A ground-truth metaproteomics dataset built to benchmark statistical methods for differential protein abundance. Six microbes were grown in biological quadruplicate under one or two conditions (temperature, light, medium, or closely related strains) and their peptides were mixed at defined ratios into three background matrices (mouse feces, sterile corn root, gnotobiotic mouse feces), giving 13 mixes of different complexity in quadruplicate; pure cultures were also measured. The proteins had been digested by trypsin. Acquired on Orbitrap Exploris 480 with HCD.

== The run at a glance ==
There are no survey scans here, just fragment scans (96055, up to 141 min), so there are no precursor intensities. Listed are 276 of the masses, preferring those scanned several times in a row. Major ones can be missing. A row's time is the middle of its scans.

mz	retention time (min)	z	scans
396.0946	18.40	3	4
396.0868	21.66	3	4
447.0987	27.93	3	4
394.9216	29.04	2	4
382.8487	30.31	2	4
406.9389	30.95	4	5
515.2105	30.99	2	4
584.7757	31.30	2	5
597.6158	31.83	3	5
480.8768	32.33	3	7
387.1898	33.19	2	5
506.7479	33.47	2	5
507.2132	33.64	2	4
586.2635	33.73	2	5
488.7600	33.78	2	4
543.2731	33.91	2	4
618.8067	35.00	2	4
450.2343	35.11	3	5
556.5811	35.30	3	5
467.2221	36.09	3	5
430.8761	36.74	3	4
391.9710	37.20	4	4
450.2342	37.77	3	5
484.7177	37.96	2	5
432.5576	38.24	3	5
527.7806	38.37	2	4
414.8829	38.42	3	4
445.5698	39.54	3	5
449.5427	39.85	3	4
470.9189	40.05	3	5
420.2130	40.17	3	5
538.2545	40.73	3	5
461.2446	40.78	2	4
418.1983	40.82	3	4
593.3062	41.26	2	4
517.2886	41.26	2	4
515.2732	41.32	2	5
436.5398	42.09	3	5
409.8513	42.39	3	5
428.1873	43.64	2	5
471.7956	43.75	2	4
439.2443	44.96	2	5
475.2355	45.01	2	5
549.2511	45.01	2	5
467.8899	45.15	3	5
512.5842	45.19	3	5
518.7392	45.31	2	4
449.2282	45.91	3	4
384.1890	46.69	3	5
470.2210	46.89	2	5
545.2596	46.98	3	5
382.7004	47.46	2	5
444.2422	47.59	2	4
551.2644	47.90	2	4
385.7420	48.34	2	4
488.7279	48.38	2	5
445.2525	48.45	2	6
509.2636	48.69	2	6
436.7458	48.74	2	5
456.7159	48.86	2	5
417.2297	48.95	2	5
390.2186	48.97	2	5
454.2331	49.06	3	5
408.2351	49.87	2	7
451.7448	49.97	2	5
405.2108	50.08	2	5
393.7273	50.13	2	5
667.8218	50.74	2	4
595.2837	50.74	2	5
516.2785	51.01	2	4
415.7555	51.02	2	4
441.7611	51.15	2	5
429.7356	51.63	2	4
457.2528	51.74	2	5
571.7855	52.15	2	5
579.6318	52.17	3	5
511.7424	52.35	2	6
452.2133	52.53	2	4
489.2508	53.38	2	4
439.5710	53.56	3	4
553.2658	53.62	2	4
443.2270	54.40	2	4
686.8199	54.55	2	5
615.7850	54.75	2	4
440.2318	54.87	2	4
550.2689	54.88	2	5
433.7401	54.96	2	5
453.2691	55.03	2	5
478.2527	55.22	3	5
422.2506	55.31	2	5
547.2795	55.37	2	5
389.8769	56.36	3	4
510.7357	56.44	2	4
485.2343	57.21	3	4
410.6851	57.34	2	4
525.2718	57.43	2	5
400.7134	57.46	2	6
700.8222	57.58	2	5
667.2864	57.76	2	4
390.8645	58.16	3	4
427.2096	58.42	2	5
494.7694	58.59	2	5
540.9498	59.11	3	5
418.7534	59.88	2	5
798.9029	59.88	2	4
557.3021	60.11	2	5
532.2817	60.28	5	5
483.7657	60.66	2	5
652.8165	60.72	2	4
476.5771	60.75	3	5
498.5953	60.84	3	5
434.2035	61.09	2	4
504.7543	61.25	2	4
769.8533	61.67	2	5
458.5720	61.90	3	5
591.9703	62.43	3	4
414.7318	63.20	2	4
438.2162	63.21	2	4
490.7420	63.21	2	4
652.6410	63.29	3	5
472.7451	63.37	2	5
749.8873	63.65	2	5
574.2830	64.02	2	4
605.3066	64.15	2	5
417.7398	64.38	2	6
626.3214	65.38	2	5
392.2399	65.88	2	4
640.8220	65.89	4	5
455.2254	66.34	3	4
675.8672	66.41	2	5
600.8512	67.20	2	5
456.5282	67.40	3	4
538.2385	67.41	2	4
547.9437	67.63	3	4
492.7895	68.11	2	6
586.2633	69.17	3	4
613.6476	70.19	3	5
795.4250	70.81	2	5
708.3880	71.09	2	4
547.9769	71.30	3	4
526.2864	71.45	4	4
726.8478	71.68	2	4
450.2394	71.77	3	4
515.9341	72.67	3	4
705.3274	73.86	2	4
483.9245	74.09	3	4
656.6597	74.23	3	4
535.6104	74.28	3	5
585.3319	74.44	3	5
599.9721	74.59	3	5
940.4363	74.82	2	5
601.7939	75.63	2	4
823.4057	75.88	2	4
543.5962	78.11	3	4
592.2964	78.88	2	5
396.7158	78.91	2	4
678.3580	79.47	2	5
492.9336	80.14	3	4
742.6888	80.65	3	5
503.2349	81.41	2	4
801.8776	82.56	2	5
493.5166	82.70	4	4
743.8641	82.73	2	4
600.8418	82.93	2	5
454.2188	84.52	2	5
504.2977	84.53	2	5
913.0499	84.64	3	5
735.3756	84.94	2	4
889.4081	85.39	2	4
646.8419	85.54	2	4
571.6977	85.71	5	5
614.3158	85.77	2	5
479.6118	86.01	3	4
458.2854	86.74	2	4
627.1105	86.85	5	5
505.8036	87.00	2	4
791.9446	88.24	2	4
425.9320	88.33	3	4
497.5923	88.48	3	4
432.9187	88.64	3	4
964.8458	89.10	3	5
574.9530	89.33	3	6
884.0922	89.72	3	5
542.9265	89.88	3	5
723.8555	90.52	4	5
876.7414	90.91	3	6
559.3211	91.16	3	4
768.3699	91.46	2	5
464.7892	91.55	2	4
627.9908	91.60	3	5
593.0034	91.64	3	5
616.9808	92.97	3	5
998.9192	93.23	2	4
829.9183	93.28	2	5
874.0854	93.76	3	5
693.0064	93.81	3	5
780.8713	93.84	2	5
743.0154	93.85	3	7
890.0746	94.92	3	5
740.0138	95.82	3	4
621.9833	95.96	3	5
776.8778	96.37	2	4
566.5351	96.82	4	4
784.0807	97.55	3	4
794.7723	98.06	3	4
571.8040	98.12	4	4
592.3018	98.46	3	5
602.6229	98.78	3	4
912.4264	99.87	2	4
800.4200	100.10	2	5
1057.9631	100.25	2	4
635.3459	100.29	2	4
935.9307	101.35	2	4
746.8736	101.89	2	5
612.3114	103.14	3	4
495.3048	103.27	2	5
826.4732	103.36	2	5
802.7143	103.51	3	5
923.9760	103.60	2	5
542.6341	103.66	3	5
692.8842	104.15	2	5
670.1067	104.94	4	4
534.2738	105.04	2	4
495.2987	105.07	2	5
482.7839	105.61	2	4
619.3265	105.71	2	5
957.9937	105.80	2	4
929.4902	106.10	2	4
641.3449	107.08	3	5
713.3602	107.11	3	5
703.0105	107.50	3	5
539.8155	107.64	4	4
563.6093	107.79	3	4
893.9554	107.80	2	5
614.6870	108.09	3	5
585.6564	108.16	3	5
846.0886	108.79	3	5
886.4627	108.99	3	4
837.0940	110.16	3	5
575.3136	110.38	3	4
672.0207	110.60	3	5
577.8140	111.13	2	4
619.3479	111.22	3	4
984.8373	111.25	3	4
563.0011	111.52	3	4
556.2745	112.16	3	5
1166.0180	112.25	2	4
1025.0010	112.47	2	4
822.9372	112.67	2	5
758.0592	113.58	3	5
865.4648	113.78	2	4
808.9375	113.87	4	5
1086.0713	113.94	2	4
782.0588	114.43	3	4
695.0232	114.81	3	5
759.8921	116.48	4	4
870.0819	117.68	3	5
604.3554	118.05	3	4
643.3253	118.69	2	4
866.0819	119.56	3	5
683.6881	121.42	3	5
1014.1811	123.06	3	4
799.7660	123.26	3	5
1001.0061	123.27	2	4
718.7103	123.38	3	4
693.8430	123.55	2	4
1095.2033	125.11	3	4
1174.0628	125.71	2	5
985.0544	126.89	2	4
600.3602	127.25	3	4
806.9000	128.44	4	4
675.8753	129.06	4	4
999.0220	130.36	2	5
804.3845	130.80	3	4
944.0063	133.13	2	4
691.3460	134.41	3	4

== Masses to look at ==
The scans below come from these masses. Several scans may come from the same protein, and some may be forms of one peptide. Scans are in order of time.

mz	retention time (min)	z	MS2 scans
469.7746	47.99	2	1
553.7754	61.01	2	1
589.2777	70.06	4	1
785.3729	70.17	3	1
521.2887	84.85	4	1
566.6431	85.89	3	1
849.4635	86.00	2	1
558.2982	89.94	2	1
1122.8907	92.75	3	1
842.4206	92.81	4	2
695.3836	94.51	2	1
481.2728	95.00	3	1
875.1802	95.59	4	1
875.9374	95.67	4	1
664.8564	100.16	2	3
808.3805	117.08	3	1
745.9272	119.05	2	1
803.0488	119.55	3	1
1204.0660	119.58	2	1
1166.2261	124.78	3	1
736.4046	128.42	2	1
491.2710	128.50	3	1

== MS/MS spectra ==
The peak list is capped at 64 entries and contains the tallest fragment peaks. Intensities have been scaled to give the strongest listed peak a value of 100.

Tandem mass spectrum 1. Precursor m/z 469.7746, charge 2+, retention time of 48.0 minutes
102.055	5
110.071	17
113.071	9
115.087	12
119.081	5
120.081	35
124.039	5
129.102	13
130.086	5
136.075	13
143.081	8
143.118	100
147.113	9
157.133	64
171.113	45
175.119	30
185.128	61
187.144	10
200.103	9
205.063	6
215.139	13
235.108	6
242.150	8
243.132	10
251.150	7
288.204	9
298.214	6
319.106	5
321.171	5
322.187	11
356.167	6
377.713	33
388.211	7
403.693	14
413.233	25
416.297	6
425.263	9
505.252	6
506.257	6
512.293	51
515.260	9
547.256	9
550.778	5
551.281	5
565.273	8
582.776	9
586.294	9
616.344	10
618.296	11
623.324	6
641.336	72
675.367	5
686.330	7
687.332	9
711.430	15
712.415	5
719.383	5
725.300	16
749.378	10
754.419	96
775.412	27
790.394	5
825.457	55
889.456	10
Rank 1: LALESHLR, 0.99
Peak labels:
175.119 → y1
288.204 → y2
425.263 → y3
512.293 → y4
641.336 → y5
321.171 → y5^2
754.419 → y6
377.713 → y6^2
825.457 → y7
413.233 → y7^2
185.128 → b2
298.214 → b3
623.324 → y5-H2O
157.133 → a2
215.139 → int(LE-CO)
243.132 → int(LE)
251.150 → int(HL)
102.055 → immonium E
110.071 → immonium H
Probably mixed in: AVAAGM(ox)NPM(ox)DLKR, charge 3, m/z 469.24; its peaks: b2 171.113, b3 242.150, y3 416.297, y6 775.412, y7 889.456

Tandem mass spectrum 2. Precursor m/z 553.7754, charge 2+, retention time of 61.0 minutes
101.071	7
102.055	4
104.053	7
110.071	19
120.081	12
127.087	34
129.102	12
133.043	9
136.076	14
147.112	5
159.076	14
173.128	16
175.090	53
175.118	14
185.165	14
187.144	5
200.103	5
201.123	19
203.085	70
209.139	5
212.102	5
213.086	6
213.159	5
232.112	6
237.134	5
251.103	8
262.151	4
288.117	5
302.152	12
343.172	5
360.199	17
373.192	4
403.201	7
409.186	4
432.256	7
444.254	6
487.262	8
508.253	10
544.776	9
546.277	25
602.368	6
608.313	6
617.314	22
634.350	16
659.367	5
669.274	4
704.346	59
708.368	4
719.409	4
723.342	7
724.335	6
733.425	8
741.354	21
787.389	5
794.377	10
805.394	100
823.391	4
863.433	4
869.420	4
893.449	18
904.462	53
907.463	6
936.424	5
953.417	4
Rank 1: AMVTSAWGGAR, 0.99
Peak labels:
175.118 → y1
360.199 → y4
546.277 → y5
617.314 → y6
704.346 → y7
805.394 → y8
904.462 → y9
203.085 → b2
302.152 → b3
403.201 → b4
343.172 → y4-NH3
787.389 → y8-H2O
175.090 → a2
159.076 → int(SA)
173.128 → int(VT-CO)
201.123 → int(VT)
104.053 → immonium M
Probably mixed in: IVC(cam)VGTTSLR, charge 2, m/z 553.31; its peaks: b2 213.159, b3 373.192, y6 634.350, y7 733.425, y8 893.449

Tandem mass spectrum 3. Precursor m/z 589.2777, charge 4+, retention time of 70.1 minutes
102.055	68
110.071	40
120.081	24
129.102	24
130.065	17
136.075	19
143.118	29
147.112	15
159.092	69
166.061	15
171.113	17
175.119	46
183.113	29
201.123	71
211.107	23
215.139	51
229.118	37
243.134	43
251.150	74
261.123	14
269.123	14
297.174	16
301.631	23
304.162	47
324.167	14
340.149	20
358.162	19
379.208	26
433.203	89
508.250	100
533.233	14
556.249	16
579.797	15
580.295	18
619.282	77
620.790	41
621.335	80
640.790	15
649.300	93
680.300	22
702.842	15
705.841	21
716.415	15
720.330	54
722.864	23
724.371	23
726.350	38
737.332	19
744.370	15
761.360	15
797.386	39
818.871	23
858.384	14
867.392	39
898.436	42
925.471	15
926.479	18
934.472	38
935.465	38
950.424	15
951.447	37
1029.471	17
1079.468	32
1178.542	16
Rank 1: LHQELPYASHVETETWEER, 0.90
Peak labels:
175.119 → y1
304.162 → y2
433.203 → y3
619.282 → y4
720.330 → y5
950.424 → y7
1079.468 → y8
1178.542 → y9
737.332 → y12^2
818.871 → y13^2
867.392 → y14^2
251.150 → b2
379.208 → b3
508.250 → b4
621.335 → b5
702.842 → b12^2
301.631 → y4-NH3^2
649.300 → y10-H2O^2
858.384 → y14-H2O^2
934.472 → b8-H2O
935.465 → b8-NH3
744.370 → b13-H2O^2
201.123 → int(VE-CO)
211.107 → int(VE-H2O)
215.139 → int(EL-CO)
229.118 → int(VE)
243.134 → int(EL)
261.123 → int(PY)
324.167 → int(SHV)
556.249 → int(PYASH)
102.055 → immonium E
110.071 → immonium H
136.075 → immonium Y
159.092 → immonium W

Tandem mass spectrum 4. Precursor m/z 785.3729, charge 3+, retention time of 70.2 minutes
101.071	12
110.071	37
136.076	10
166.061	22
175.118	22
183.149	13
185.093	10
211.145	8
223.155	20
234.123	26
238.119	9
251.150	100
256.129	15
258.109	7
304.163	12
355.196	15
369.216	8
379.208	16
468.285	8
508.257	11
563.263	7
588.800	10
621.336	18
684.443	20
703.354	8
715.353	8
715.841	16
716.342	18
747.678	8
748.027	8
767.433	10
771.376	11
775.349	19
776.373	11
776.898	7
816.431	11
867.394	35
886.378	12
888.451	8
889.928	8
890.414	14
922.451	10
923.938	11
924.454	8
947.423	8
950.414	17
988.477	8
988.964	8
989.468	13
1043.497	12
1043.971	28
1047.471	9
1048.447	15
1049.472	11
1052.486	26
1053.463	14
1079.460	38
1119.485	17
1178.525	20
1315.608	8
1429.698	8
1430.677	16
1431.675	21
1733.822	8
Same neutral mass as scan 3, at another charge and at about the same time. Shared peaks include that scan's b4, b5, y1, y2, y7, y8, y9 and y14^2.
Rank 1: LHQELPYASHVETETWEER, 0.99
Peak labels:
175.118 → y1
304.163 → y2
950.414 → y7
1079.460 → y8
1178.525 → y9
1315.608 → y10
867.394 → y14^2
923.938 → y15^2
1052.486 → y17^2
747.678 → y18^3
251.150 → b2
379.208 → b3
508.257 → b4
621.336 → b5
588.800 → b10^2
1043.497 → y17-H2O^2
1043.971 → y17-NH3^2
223.155 → a2
183.149 → int(LP-CO)
211.145 → int(LP)
258.109 → int(QE)
101.071 → immonium Q
110.071 → immonium H
136.076 → immonium Y

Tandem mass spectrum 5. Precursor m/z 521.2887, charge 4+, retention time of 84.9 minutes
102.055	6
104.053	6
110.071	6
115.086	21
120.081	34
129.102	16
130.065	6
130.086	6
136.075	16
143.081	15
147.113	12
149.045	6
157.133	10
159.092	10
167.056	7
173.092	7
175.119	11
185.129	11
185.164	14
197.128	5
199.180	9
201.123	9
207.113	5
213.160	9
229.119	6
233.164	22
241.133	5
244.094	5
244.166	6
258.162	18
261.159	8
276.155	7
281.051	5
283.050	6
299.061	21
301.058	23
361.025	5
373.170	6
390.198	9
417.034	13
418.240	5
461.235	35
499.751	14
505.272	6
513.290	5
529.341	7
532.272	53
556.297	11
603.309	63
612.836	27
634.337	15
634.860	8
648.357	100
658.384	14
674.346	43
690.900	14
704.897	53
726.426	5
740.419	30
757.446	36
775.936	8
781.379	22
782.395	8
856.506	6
Rank 1: IDRVNREDLLALAAAANEK, 0.99
Peak labels:
147.113 → y1
276.155 → y2
390.198 → y3
461.235 → y4
532.272 → y5
603.309 → y6
674.346 → y7
229.119 → b2
499.751 → b8^2
556.297 → b9^2
612.836 → b10^2
648.357 → b11^2
704.897 → b12^2
740.419 → b13^2
775.936 → b14^2
129.102 → y1-H2O
130.086 → y1-NH3
373.170 → y3-NH3
201.123 → a2
115.086 → int(AA-CO)
143.081 → int(AA)
157.133 → int(LA-CO)
185.129 → int(LA)
244.094 → int(NE)
102.055 → immonium E

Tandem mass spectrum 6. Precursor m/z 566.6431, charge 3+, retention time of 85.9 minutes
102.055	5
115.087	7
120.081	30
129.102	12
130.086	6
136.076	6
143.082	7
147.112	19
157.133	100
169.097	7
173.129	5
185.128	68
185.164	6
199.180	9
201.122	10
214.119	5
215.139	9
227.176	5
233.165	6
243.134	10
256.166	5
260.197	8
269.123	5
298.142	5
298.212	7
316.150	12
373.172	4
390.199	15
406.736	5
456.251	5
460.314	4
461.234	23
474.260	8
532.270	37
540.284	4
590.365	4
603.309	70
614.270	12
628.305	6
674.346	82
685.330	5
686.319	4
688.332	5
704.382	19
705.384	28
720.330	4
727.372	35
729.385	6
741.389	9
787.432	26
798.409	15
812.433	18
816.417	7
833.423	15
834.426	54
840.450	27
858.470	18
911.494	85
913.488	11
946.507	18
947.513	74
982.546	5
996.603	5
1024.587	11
Compared with scan 5, this peptide measures about 384.22 Da lighter. The peaks in common include scan 5's y1, y3, y4, y5, y6 and y7. Moved by the same mass, divided by the ion's charge: scan 5's b11^2 to 456.251 (b8^2 here).
Rank 1: VNREDLLALAAAANEK, 0.99
Peak labels:
147.112 → y1
390.199 → y3
461.234 → y4
532.270 → y5
603.309 → y6
674.346 → y7
787.432 → y8
858.470 → y9
214.119 → b2
727.372 → b6
840.450 → b7
911.494 → b8
456.251 → b8^2
1024.587 → b9
129.102 → y1-H2O
130.086 → y1-NH3
373.172 → y3-NH3
115.087 → int(AA-CO)
143.082 → int(AA)
199.180 → int(LL-CO)
227.176 → int(LL)
256.166 → int(ALA)
102.055 → immonium E
Probably mixed in: ALLEDESILK, charge 2, m/z 565.82; its peaks: b2 185.128, y2 260.197, b3 298.212, y4 460.314, y6 704.382, y7 833.423, y8 946.507

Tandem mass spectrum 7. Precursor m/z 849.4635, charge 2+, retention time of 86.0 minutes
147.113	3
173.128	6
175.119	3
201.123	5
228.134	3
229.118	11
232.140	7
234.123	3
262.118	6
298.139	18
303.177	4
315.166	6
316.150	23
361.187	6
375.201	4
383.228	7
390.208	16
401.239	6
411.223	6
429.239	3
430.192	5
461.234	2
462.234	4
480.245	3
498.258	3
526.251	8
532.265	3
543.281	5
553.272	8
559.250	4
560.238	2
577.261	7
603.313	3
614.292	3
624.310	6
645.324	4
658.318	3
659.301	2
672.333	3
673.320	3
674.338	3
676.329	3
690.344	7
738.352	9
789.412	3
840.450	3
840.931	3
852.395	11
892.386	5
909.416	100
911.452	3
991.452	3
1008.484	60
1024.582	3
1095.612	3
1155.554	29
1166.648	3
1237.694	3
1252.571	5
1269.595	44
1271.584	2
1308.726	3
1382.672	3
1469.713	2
The same neutral mass as scan 6, in a different charge state and at about the same time. Recurring here: that scan's b7, b9, y1, y4, y5, y6 and y7.
Rank 1: VNREDLLALAAAANEK, 0.90
Peak labels:
147.113 → y1
461.234 → y4
532.265 → y5
603.313 → y6
674.338 → y7
614.292 → b5
840.450 → b7
1024.582 → b9
1095.612 → b10
1166.648 → b11
1237.694 → b12
1308.726 → b13
Probably mixed in: IDSINFVGNNAYSAGR, charge 2, m/z 849.41; its peaks: y1 175.119, b2 229.118, y2 232.140, y3 303.177, b3 316.150, y4 390.208, y5 553.272, y6 624.310, b6 690.344, y7 738.352, b7 789.412, y8 852.395, y9 909.416, y10 1008.484, y11 1155.554, y12 1269.595, y13 1382.672, y14 1469.713

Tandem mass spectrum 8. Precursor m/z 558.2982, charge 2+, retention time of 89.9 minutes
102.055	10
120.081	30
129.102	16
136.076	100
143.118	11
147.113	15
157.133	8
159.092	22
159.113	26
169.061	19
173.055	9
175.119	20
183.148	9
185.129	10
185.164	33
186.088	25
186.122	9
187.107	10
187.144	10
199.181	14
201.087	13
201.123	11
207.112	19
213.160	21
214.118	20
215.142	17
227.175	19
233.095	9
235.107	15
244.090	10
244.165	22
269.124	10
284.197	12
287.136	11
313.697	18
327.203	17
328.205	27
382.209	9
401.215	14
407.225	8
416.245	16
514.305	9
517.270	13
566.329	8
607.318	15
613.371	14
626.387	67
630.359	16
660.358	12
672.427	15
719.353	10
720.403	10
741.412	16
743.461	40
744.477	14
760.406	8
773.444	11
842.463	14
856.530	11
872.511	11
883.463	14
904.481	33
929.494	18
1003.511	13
Rank 1: GDAEAILEGLK, 0.90
Peak labels:
147.113 → y1
672.427 → y6
743.461 → y7
872.511 → y8
173.055 → b2
244.090 → b3
129.102 → y1-H2O
328.205 → y6-NH3^2
102.055 → immonium E

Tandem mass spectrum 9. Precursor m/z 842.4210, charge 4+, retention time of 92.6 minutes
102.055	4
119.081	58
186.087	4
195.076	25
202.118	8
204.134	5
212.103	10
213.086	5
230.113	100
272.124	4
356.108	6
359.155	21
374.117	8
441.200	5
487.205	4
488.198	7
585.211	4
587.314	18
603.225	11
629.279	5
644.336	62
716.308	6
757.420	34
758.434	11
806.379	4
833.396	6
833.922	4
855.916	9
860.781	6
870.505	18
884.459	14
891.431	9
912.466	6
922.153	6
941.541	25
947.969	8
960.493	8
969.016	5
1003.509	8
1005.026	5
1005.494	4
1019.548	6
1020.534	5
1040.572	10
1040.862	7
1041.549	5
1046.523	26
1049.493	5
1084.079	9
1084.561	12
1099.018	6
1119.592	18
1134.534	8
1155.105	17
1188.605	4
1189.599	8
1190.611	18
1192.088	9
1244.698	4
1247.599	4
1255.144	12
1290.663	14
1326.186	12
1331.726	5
Rank 1: TQEEDIAAEAAAETNRPTHSGFVALIGPTNAGK, 0.99
Peak labels:
204.134 → y2
587.314 → y6
644.336 → y7
757.420 → y8
870.505 → y9
941.541 → y10
1244.698 → y13
1331.726 → y14
969.016 → y19^2
1019.548 → y20^2
1119.592 → y22^2
1155.105 → y23^2
1190.611 → y24^2
1255.144 → y25^2
1290.663 → y26^2
860.781 → y26^3
1326.186 → y27^2
884.459 → y27^3
922.153 → y28^3
960.493 → y29^3
1003.509 → y30^3
1046.523 → y31^3
230.113 → b2
359.155 → b3
488.198 → b4
603.225 → b5
716.308 → b6
212.103 → b2-H2O
213.086 → b2-NH3
585.211 → b5-H2O
202.118 → a2
186.087 → int(NA)
272.124 → int(AAE)
356.108 → int(EED-H2O)
374.117 → int(EED)
487.205 → int(EEDI)
102.055 → immonium E

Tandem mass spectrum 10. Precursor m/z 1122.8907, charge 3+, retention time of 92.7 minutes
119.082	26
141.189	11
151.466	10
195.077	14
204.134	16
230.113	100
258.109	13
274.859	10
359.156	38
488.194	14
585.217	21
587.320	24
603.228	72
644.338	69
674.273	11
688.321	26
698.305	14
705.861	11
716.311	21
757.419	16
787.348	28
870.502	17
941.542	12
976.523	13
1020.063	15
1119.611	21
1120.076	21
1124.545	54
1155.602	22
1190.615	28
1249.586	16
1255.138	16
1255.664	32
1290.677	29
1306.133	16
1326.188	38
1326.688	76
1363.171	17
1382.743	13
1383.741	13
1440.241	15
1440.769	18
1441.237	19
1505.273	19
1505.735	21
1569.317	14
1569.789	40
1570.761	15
Same neutral mass as scan 9, at another charge and at about the same time. The peaks in common include scan 9's y7, y8, y9, y10, y24^2, y25^2, y26^2 and y27^2.
Rank 1: TQEEDIAAEAAAETNRPTHSGFVALIGPTNAGK, 0.90
Peak labels:
204.134 → y2
587.320 → y6
644.338 → y7
757.419 → y8
870.502 → y9
941.542 → y10
1190.615 → y24^2
1255.138 → y25^2
1290.677 → y26^2
1326.188 → y27^2
1382.743 → y28^2
1440.241 → y29^2
230.113 → b2
359.156 → b3
488.194 → b4
603.228 → b5
716.311 → b6
787.348 → b7
585.217 → b5-H2O
698.305 → b6-H2O
258.109 → int(QE)
1326.688 → y27^2 isotope

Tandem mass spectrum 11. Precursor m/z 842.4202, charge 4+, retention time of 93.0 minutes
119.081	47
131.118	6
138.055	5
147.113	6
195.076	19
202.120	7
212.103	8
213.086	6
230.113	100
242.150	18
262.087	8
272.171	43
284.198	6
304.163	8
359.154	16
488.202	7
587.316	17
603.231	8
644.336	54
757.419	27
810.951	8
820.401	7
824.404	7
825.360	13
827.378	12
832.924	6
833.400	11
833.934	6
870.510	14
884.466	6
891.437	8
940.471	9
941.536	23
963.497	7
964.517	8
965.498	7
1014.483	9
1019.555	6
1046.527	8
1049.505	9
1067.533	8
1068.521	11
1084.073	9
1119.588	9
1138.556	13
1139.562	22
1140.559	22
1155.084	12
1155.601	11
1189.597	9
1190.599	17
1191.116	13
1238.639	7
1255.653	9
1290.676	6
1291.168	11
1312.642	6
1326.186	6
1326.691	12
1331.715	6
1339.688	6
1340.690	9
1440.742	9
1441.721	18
The same neutral mass as scan 10, in a different charge state and at about the same time. Recurring here: scan 10's y6, y7, y8, y9, y10, y24^2, y26^2 and y27^2.
Rank 1: TQEEDIAAEAAAETNRPTHSGFVALIGPTNAGK, 0.99
Peak labels:
147.113 → y1
587.316 → y6
644.336 → y7
757.419 → y8
870.510 → y9
941.536 → y10
1331.715 → y14
833.934 → y17^2
1019.555 → y20^2
1084.073 → y21^2
1119.588 → y22^2
1155.084 → y23^2
1190.599 → y24^2
1290.676 → y26^2
1326.186 → y27^2
884.466 → y27^3
1046.527 → y31^3
230.113 → b2
359.154 → b3
488.202 → b4
603.231 → b5
212.103 → b2-H2O
213.086 → b2-NH3
202.120 → a2
284.198 → int(VAL)
1291.168 → y26^2 isotope
1326.691 → y27^2 isotope

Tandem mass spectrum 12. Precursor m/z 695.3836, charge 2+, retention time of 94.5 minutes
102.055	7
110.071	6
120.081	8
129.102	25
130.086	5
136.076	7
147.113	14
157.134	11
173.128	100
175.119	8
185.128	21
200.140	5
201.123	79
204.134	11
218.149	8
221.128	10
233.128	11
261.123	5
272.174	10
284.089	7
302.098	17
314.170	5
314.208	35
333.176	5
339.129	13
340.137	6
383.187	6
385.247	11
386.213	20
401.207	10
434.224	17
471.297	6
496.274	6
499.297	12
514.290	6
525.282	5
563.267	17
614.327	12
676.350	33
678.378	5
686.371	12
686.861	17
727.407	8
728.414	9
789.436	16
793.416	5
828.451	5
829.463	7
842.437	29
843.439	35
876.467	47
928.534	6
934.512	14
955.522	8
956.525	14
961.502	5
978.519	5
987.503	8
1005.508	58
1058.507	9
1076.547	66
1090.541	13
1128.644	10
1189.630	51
Rank 1: SILAESILETEGK, 0.90
Peak labels:
147.113 → y1
204.134 → y2
333.176 → y3
434.224 → y4
563.267 → y5
676.350 → y6
789.436 → y7
876.467 → y8
1005.508 → y9
1076.547 → y10
1189.630 → y11
201.123 → b2
314.208 → b3
385.247 → b4
514.290 → b5
956.525 → b9
129.102 → y1-H2O
130.086 → y1-NH3
386.213 → y7-H2O^2
987.503 → y9-H2O
496.274 → b5-H2O
173.128 → a2
928.534 → a9
686.371 → precursor-H2O^2
686.861 → precursor-NH3^2
157.134 → int(LA-CO)
185.128 → int(LA)
314.170 → int(LAE)
102.055 → immonium E
Probably mixed in: EGDMIDIDIPNR, charge 2, m/z 694.33; its peaks: y1 175.119, b3 302.098, y4 499.297, y5 614.327, y6 727.407, y7 842.437, y8 955.522

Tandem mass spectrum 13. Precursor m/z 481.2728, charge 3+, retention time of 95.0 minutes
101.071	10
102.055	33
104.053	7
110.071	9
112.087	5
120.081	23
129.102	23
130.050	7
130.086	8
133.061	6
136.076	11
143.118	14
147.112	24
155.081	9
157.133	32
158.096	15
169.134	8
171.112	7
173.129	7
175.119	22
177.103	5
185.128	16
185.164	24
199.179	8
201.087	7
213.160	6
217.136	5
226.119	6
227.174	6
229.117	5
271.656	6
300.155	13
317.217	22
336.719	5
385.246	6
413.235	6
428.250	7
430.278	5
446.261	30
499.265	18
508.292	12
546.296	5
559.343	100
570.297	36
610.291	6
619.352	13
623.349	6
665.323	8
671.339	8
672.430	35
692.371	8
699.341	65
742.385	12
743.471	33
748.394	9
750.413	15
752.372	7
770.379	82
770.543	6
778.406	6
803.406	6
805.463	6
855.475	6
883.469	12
Compared with scan 8, this peptide measures about 326.21 Da heavier. Shared peaks include scan 8's y1, y6 and y7. Shifted by that mass: that scan's b2 to 499.265 (b5 here), b3 to 570.297 (b6 here).
Rank 1: GLRGDAEAILEGLK, 0.99
Peak labels:
147.112 → y1
317.217 → y3
446.261 → y4
559.343 → y5
672.430 → y6
336.719 → y6^2
743.471 → y7
171.112 → b2
499.265 → b5
570.297 → b6
699.341 → b7
770.379 → b8
883.469 → b9
129.102 → y1-H2O
130.086 → y1-NH3
428.250 → y4-H2O
855.475 → y8-NH3
752.372 → b8-H2O
143.118 → a2
742.385 → a8
157.133 → int(AI-CO)
185.128 → int(AI)
199.179 → int(IL-CO)
201.087 → int(AE)
227.174 → int(IL)
300.155 → int(LEG)
102.055 → immonium E
112.087 → immonium R-NH3

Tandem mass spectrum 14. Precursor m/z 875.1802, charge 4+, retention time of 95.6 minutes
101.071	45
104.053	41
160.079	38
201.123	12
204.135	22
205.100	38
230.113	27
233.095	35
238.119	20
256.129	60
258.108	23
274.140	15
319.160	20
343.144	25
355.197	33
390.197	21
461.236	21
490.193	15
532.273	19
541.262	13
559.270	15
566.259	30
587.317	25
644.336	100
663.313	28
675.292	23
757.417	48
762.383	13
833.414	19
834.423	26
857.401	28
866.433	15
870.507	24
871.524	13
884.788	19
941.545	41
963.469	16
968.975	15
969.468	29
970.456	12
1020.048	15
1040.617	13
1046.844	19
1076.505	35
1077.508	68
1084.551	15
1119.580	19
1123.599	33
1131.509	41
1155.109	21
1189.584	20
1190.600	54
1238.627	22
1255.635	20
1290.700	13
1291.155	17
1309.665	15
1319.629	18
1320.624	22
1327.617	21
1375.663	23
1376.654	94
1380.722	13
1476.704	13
Relative to scan 9, this peptide measures about 131.04 Da heavier. Recurring here: that scan's y6, y7, y8, y9, y10, y22^2, y23^2 and y24^2. Shifted by that mass: scan 9's b3 to 490.193 (b4 here).
Rank 1: MTQEEDIAAEAAAETNRPTHSGFVALIGPTNAGK, 0.90
Peak labels:
204.135 → y2
587.317 → y6
644.336 → y7
757.417 → y8
870.507 → y9
941.545 → y10
1040.617 → y11
1119.580 → y22^2
1155.109 → y23^2
1190.600 → y24^2
233.095 → b2
490.193 → b4
343.144 → b3-H2O
205.100 → a2
238.119 → int(GPT-H2O)
256.129 → int(GPT)
101.071 → immonium Q
104.053 → immonium M

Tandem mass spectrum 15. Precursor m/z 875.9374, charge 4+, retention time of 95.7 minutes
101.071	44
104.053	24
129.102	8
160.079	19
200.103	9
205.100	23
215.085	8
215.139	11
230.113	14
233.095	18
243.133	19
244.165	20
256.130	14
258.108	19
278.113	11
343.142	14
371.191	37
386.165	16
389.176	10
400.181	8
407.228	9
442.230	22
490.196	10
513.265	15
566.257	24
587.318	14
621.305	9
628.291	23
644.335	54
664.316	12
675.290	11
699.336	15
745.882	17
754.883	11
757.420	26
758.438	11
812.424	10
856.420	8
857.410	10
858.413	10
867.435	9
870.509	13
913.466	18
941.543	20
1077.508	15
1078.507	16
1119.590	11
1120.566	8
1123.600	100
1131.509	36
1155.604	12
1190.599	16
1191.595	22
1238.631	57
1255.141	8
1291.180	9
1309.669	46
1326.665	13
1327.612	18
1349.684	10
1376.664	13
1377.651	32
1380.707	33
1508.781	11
Rank 1: MTQEEDIAAEAAAETNRPTHSGFVALIGPTNAGK as its M+3 isotope, 0.90
Peak labels:
587.318 → y6
644.335 → y7
757.420 → y8
870.509 → y9
941.543 → y10
1119.590 → y22^2
1255.141 → y25^2
233.095 → b2
490.196 → b4
129.102 → y1-H2O
215.085 → b2-H2O
343.142 → b3-H2O
205.100 → a2
256.130 → int(GPT)
371.191 → int(DIAA)
101.071 → immonium Q
104.053 → immonium M

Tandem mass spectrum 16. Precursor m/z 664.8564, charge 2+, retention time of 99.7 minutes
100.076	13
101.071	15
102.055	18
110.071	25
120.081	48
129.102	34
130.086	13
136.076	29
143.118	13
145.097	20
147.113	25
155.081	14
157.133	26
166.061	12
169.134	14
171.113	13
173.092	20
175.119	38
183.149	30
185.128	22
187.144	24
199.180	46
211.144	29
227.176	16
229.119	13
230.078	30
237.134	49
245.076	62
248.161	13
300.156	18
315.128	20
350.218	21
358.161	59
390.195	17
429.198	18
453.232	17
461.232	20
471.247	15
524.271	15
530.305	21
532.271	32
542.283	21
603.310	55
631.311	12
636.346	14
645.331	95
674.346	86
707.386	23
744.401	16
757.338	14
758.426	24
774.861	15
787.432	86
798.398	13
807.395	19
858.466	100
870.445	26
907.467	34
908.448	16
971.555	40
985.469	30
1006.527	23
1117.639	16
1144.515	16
Against scan 6, the neutral mass is about 369.21 Da lighter. Recurring here: scan 6's y1, y3, y4, y5, y6, y7, y8 and y9. Moved by the same mass: scan 6's b6 to 358.161 (b3 here), b7 to 471.247 (b4 here), b8 to 542.283 (b5 here).
Rank 1: EDLLALAAAANEK, 0.99
Peak labels:
147.113 → y1
390.195 → y3
461.232 → y4
532.271 → y5
603.310 → y6
674.346 → y7
787.432 → y8
858.466 → y9
971.555 → y10
245.076 → b2
358.161 → b3
471.247 → b4
542.283 → b5
129.102 → y1-H2O
130.086 → y1-NH3
453.232 → b4-H2O
524.271 → b5-H2O
102.055 → a1
315.128 → int(ANE)

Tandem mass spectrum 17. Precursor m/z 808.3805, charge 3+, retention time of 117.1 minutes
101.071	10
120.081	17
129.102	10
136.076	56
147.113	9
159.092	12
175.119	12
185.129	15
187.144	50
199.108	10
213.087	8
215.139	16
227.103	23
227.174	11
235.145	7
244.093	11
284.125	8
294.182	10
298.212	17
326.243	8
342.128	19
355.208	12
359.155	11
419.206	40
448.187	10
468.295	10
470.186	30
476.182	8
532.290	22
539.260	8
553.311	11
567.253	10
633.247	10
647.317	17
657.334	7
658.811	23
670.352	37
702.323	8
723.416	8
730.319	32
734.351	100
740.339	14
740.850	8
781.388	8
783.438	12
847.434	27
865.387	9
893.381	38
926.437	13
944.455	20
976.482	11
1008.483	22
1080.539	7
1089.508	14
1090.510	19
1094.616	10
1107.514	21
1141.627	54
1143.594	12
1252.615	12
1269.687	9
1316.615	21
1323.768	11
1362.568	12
Rank 1: TLPEGPWYYPEDQISDLPM(ox)R, 0.99
Peak labels:
175.119 → y1
419.206 → y3
532.290 → y4
647.317 → y5
734.351 → y6
847.434 → y7
1090.510 → y9
1316.615 → y11
658.811 → y11^2
740.339 → y12^2
215.139 → b2
781.388 → b7
944.455 → b8
1107.514 → b9
355.208 → y3-CH4SO
468.295 → y4-CH4SO
670.352 → y6-CH4SO
783.438 → y7-CH4SO
1252.615 → y11-CH4SO
294.182 → b3-H2O
926.437 → b8-H2O
1089.508 → b9-H2O
187.144 → a2
199.108 → int(PE-CO)
227.103 → int(PE)
244.093 → int(DQ)
284.125 → int(PEG)
342.128 → int(PED)
470.186 → int(PEDQ)
567.253 → int(PEGPW)
730.319 → int(PEGPWY)
101.071 → immonium Q
136.076 → immonium Y
159.092 → immonium W

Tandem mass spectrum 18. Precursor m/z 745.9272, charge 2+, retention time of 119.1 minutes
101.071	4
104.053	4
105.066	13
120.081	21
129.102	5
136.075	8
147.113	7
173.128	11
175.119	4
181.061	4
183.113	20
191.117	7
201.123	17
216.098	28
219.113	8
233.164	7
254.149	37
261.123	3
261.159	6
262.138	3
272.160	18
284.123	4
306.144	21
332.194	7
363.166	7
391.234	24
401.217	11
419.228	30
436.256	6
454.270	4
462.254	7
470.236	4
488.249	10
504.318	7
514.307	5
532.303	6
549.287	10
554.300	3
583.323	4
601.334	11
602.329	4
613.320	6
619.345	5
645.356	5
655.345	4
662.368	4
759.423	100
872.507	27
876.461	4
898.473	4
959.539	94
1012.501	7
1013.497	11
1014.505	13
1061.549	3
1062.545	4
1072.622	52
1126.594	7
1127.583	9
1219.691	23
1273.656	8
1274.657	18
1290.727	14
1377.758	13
Rank 1: ISAFLSLPLSSIDK, 0.99
Peak labels:
147.113 → y1
262.138 → y2
462.254 → y4
549.287 → y5
662.368 → y6
759.423 → y7
872.507 → y8
959.539 → y9
1072.622 → y10
1219.691 → y11
1290.727 → y12
1377.758 → y13
201.123 → b2
272.160 → b3
419.228 → b4
619.345 → b6
129.102 → y1-H2O
183.113 → b2-H2O
254.149 → b3-H2O
401.217 → b4-H2O
601.334 → b6-H2O
173.128 → a2
391.234 → a4
191.117 → int(AF-CO)
219.113 → int(AF)
233.164 → int(FL-CO)
261.159 → int(FL)
306.144 → int(SAF)
332.194 → int(AFL)
613.320 → int(PLSSID)
120.081 → immonium F

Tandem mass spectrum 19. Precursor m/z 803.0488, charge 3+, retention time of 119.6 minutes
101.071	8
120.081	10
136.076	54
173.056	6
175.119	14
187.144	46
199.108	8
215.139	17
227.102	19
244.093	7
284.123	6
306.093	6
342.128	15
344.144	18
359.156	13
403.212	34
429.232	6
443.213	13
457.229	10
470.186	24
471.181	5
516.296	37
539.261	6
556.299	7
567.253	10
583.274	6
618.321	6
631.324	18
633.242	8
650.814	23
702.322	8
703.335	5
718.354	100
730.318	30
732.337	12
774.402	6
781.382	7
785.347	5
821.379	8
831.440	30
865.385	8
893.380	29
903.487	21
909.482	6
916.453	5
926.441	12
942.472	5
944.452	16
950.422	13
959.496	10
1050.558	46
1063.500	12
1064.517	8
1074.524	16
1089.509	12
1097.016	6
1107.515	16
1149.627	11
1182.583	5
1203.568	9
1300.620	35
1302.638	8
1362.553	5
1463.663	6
Against scan 17, the neutral mass is about 16.00 Da lighter. Shared peaks include scan 17's b2, b7, b8, b9 and y1. Moved by the same mass: that scan's y3 to 403.212, y4 to 516.296, y5 to 631.324, y6 to 718.354, y7 to 831.440.
Rank 1: TLPEGPWYYPEDQISDLPMR, 0.99
Peak labels:
175.119 → y1
403.212 → y3
516.296 → y4
631.324 → y5
718.354 → y6
831.440 → y7
959.496 → y8
1074.524 → y9
1203.568 → y10
1300.620 → y11
650.814 → y11^2
215.139 → b2
781.382 → b7
944.452 → b8
1107.515 → b9
942.472 → y8-NH3
926.441 → b8-H2O
1089.509 → b9-H2O
187.144 → a2
916.453 → a8
199.108 → int(PE-CO)
227.102 → int(PE)
244.093 → int(DQ)
284.123 → int(PEG)
342.128 → int(PED)
429.232 → int(ISDL)
470.186 → int(PEDQ)
567.253 → int(PEGPW)
583.274 → int(PEDQI)
730.318 → int(PEGPWY)
101.071 → immonium Q
136.076 → immonium Y
Probably mixed in: IDDLVFAITSDAAVR, charge 2, m/z 803.43; its peaks: b3 344.144, b4 457.229, b5 556.299, y6 618.321, b7 774.402, y9 903.487, y10 1050.558, y11 1149.627

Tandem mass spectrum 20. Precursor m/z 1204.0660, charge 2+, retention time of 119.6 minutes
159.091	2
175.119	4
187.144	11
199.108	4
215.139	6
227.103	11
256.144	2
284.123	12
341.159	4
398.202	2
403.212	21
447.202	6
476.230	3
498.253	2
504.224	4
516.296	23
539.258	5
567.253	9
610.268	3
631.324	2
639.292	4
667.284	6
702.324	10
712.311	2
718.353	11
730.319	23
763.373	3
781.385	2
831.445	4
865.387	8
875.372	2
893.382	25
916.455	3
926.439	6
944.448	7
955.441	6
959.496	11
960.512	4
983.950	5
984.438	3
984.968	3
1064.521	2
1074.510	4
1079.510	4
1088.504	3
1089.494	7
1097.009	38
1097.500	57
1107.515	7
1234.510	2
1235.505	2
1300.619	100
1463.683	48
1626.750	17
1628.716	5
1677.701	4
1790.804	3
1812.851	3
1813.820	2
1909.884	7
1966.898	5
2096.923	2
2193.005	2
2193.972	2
Same neutral mass as scan 19, in a different charge state and at about the same time. Recurring here: scan 19's y3, y4, y5, y6, y7, y8, y9 and y11.
Rank 1: TLPEGPWYYPEDQISDLPMR, 0.99
Peak labels:
175.119 → y1
403.212 → y3
516.296 → y4
631.324 → y5
718.353 → y6
831.445 → y7
959.496 → y8
1074.510 → y9
1300.619 → y11
1463.683 → y12
1626.750 → y13
1909.884 → y15
955.441 → y15^2
1966.898 → y16
983.950 → y16^2
2193.005 → y18
1097.009 → y18^2
215.139 → b2
498.253 → b5
781.385 → b7
944.448 → b8
1107.515 → b9
763.373 → b7-H2O
926.439 → b8-H2O
1089.494 → b9-H2O
187.144 → a2
916.455 → a8
199.108 → int(PE-CO)
227.103 → int(PE)
284.123 → int(PEG)
341.159 → int(GPW)
447.202 → int(PWY)
504.224 → int(GPWY)
567.253 → int(PEGPW)
610.268 → int(PWYY)
730.319 → int(PEGPWY)
159.091 → immonium W

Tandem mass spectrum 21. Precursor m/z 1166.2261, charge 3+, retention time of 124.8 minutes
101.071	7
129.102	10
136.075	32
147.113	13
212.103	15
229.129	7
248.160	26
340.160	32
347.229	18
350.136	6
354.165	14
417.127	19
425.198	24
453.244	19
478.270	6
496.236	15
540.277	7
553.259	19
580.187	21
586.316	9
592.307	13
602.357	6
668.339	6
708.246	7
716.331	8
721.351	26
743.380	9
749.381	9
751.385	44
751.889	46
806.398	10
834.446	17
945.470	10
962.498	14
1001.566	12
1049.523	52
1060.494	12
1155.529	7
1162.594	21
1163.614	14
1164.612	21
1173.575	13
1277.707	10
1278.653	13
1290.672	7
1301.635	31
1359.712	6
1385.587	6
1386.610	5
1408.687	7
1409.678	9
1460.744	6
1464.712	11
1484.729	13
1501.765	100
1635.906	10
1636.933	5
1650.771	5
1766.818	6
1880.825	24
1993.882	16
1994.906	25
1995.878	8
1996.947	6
Rank 1: not identified

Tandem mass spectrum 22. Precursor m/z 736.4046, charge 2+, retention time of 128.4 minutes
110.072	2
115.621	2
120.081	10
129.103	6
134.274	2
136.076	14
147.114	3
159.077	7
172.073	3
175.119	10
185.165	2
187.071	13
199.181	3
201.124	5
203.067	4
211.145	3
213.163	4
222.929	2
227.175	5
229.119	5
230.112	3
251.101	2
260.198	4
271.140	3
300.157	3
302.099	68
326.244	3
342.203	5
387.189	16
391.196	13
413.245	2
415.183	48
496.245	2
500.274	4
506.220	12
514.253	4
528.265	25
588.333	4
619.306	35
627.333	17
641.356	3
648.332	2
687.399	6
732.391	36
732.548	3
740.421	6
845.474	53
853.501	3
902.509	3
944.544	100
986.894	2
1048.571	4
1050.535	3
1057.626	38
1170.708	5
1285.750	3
Rank 1: DADLIVLLIDSER, 0.99
Peak labels:
175.119 → y1
391.196 → y3
506.220 → y4
619.306 → y5
732.391 → y6
845.474 → y7
944.544 → y8
1057.626 → y9
1170.708 → y10
1285.750 → y11
187.071 → b2
302.099 → b3
415.183 → b4
528.265 → b5
627.333 → b6
740.421 → b7
853.501 → b8
159.077 → a2
387.189 → a4
500.274 → a5
199.181 → int(LI-CO)
201.124 → int(DL-CO)
203.067 → int(DS)
227.175 → int(LI)
229.119 → int(DL)
300.157 → int(ADL)
326.244 → int(LIV)
342.203 → int(DLI)

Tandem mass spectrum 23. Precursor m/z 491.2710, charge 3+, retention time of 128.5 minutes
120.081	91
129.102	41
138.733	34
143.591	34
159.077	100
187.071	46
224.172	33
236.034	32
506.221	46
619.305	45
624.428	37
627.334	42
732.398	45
The same neutral mass as scan 22, at another charge and at about the same time. Shared peaks include scan 22's b2, b6, y4, y5 and y6.
Rank 1: DADLIVLLIDSER, 0.90
Peak labels:
506.221 → y4
619.305 → y5
732.398 → y6
187.071 → b2
627.334 → b6
159.077 → a2

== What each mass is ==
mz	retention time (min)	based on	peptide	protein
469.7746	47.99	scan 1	LALESHLR	arsC1
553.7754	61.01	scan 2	AMVTSAWGGAR	era
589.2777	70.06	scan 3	LHQELPYASHVETETWEER	era
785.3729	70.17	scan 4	LHQELPYASHVETETWEER	era
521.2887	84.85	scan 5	IDRVNREDLLALAAAANEK	era
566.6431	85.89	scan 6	VNREDLLALAAAANEK	era
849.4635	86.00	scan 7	VNREDLLALAAAANEK	era
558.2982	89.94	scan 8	GDAEAILEGLK	era
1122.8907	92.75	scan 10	TQEEDIAAEAAAETNRPTHSGFVALIGPTNAGK	era
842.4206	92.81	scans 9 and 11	TQEEDIAAEAAAETNRPTHSGFVALIGPTNAGK	era
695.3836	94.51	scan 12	SILAESILETEGK	arsC1
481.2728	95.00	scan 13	GLRGDAEAILEGLK	era
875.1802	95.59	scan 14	MTQEEDIAAEAAAETNRPTHSGFVALIGPTNAGK	era
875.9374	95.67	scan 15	MTQEEDIAAEAAAETNRPTHSGFVALIGPTNAGK as its M+3 isotope	era
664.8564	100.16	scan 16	EDLLALAAAANEK	era
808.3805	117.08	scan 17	TLPEGPWYYPEDQISDLPM(ox)R	era
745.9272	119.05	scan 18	ISAFLSLPLSSIDK	arsC1
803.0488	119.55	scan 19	TLPEGPWYYPEDQISDLPMR	era
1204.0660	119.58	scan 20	TLPEGPWYYPEDQISDLPMR	era
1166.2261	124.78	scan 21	not assigned	-
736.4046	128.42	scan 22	DADLIVLLIDSER	era
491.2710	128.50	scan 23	DADLIVLLIDSER	era

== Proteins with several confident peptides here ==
- Scans 1, 12 and 18: 3 peptides of Arsenate reductase (arsC1, Q1MFA0, Rhizobium johnstonii). These scans cover residues 20-32 and 139-160 of its 176 residues.
- Scans 2, 3, 4, 5, 6, 7, 8, 9, 10, 11, 13, 14, 15, 16, 17, 19, 20, 22 and 23: 11 peptides of GTPase Era (era, Q1MJ53, Rhizobium johnstonii). These scans cover residues 1-34, 89-126, 139-157, 184-203 and 218-236 of its 313 residues.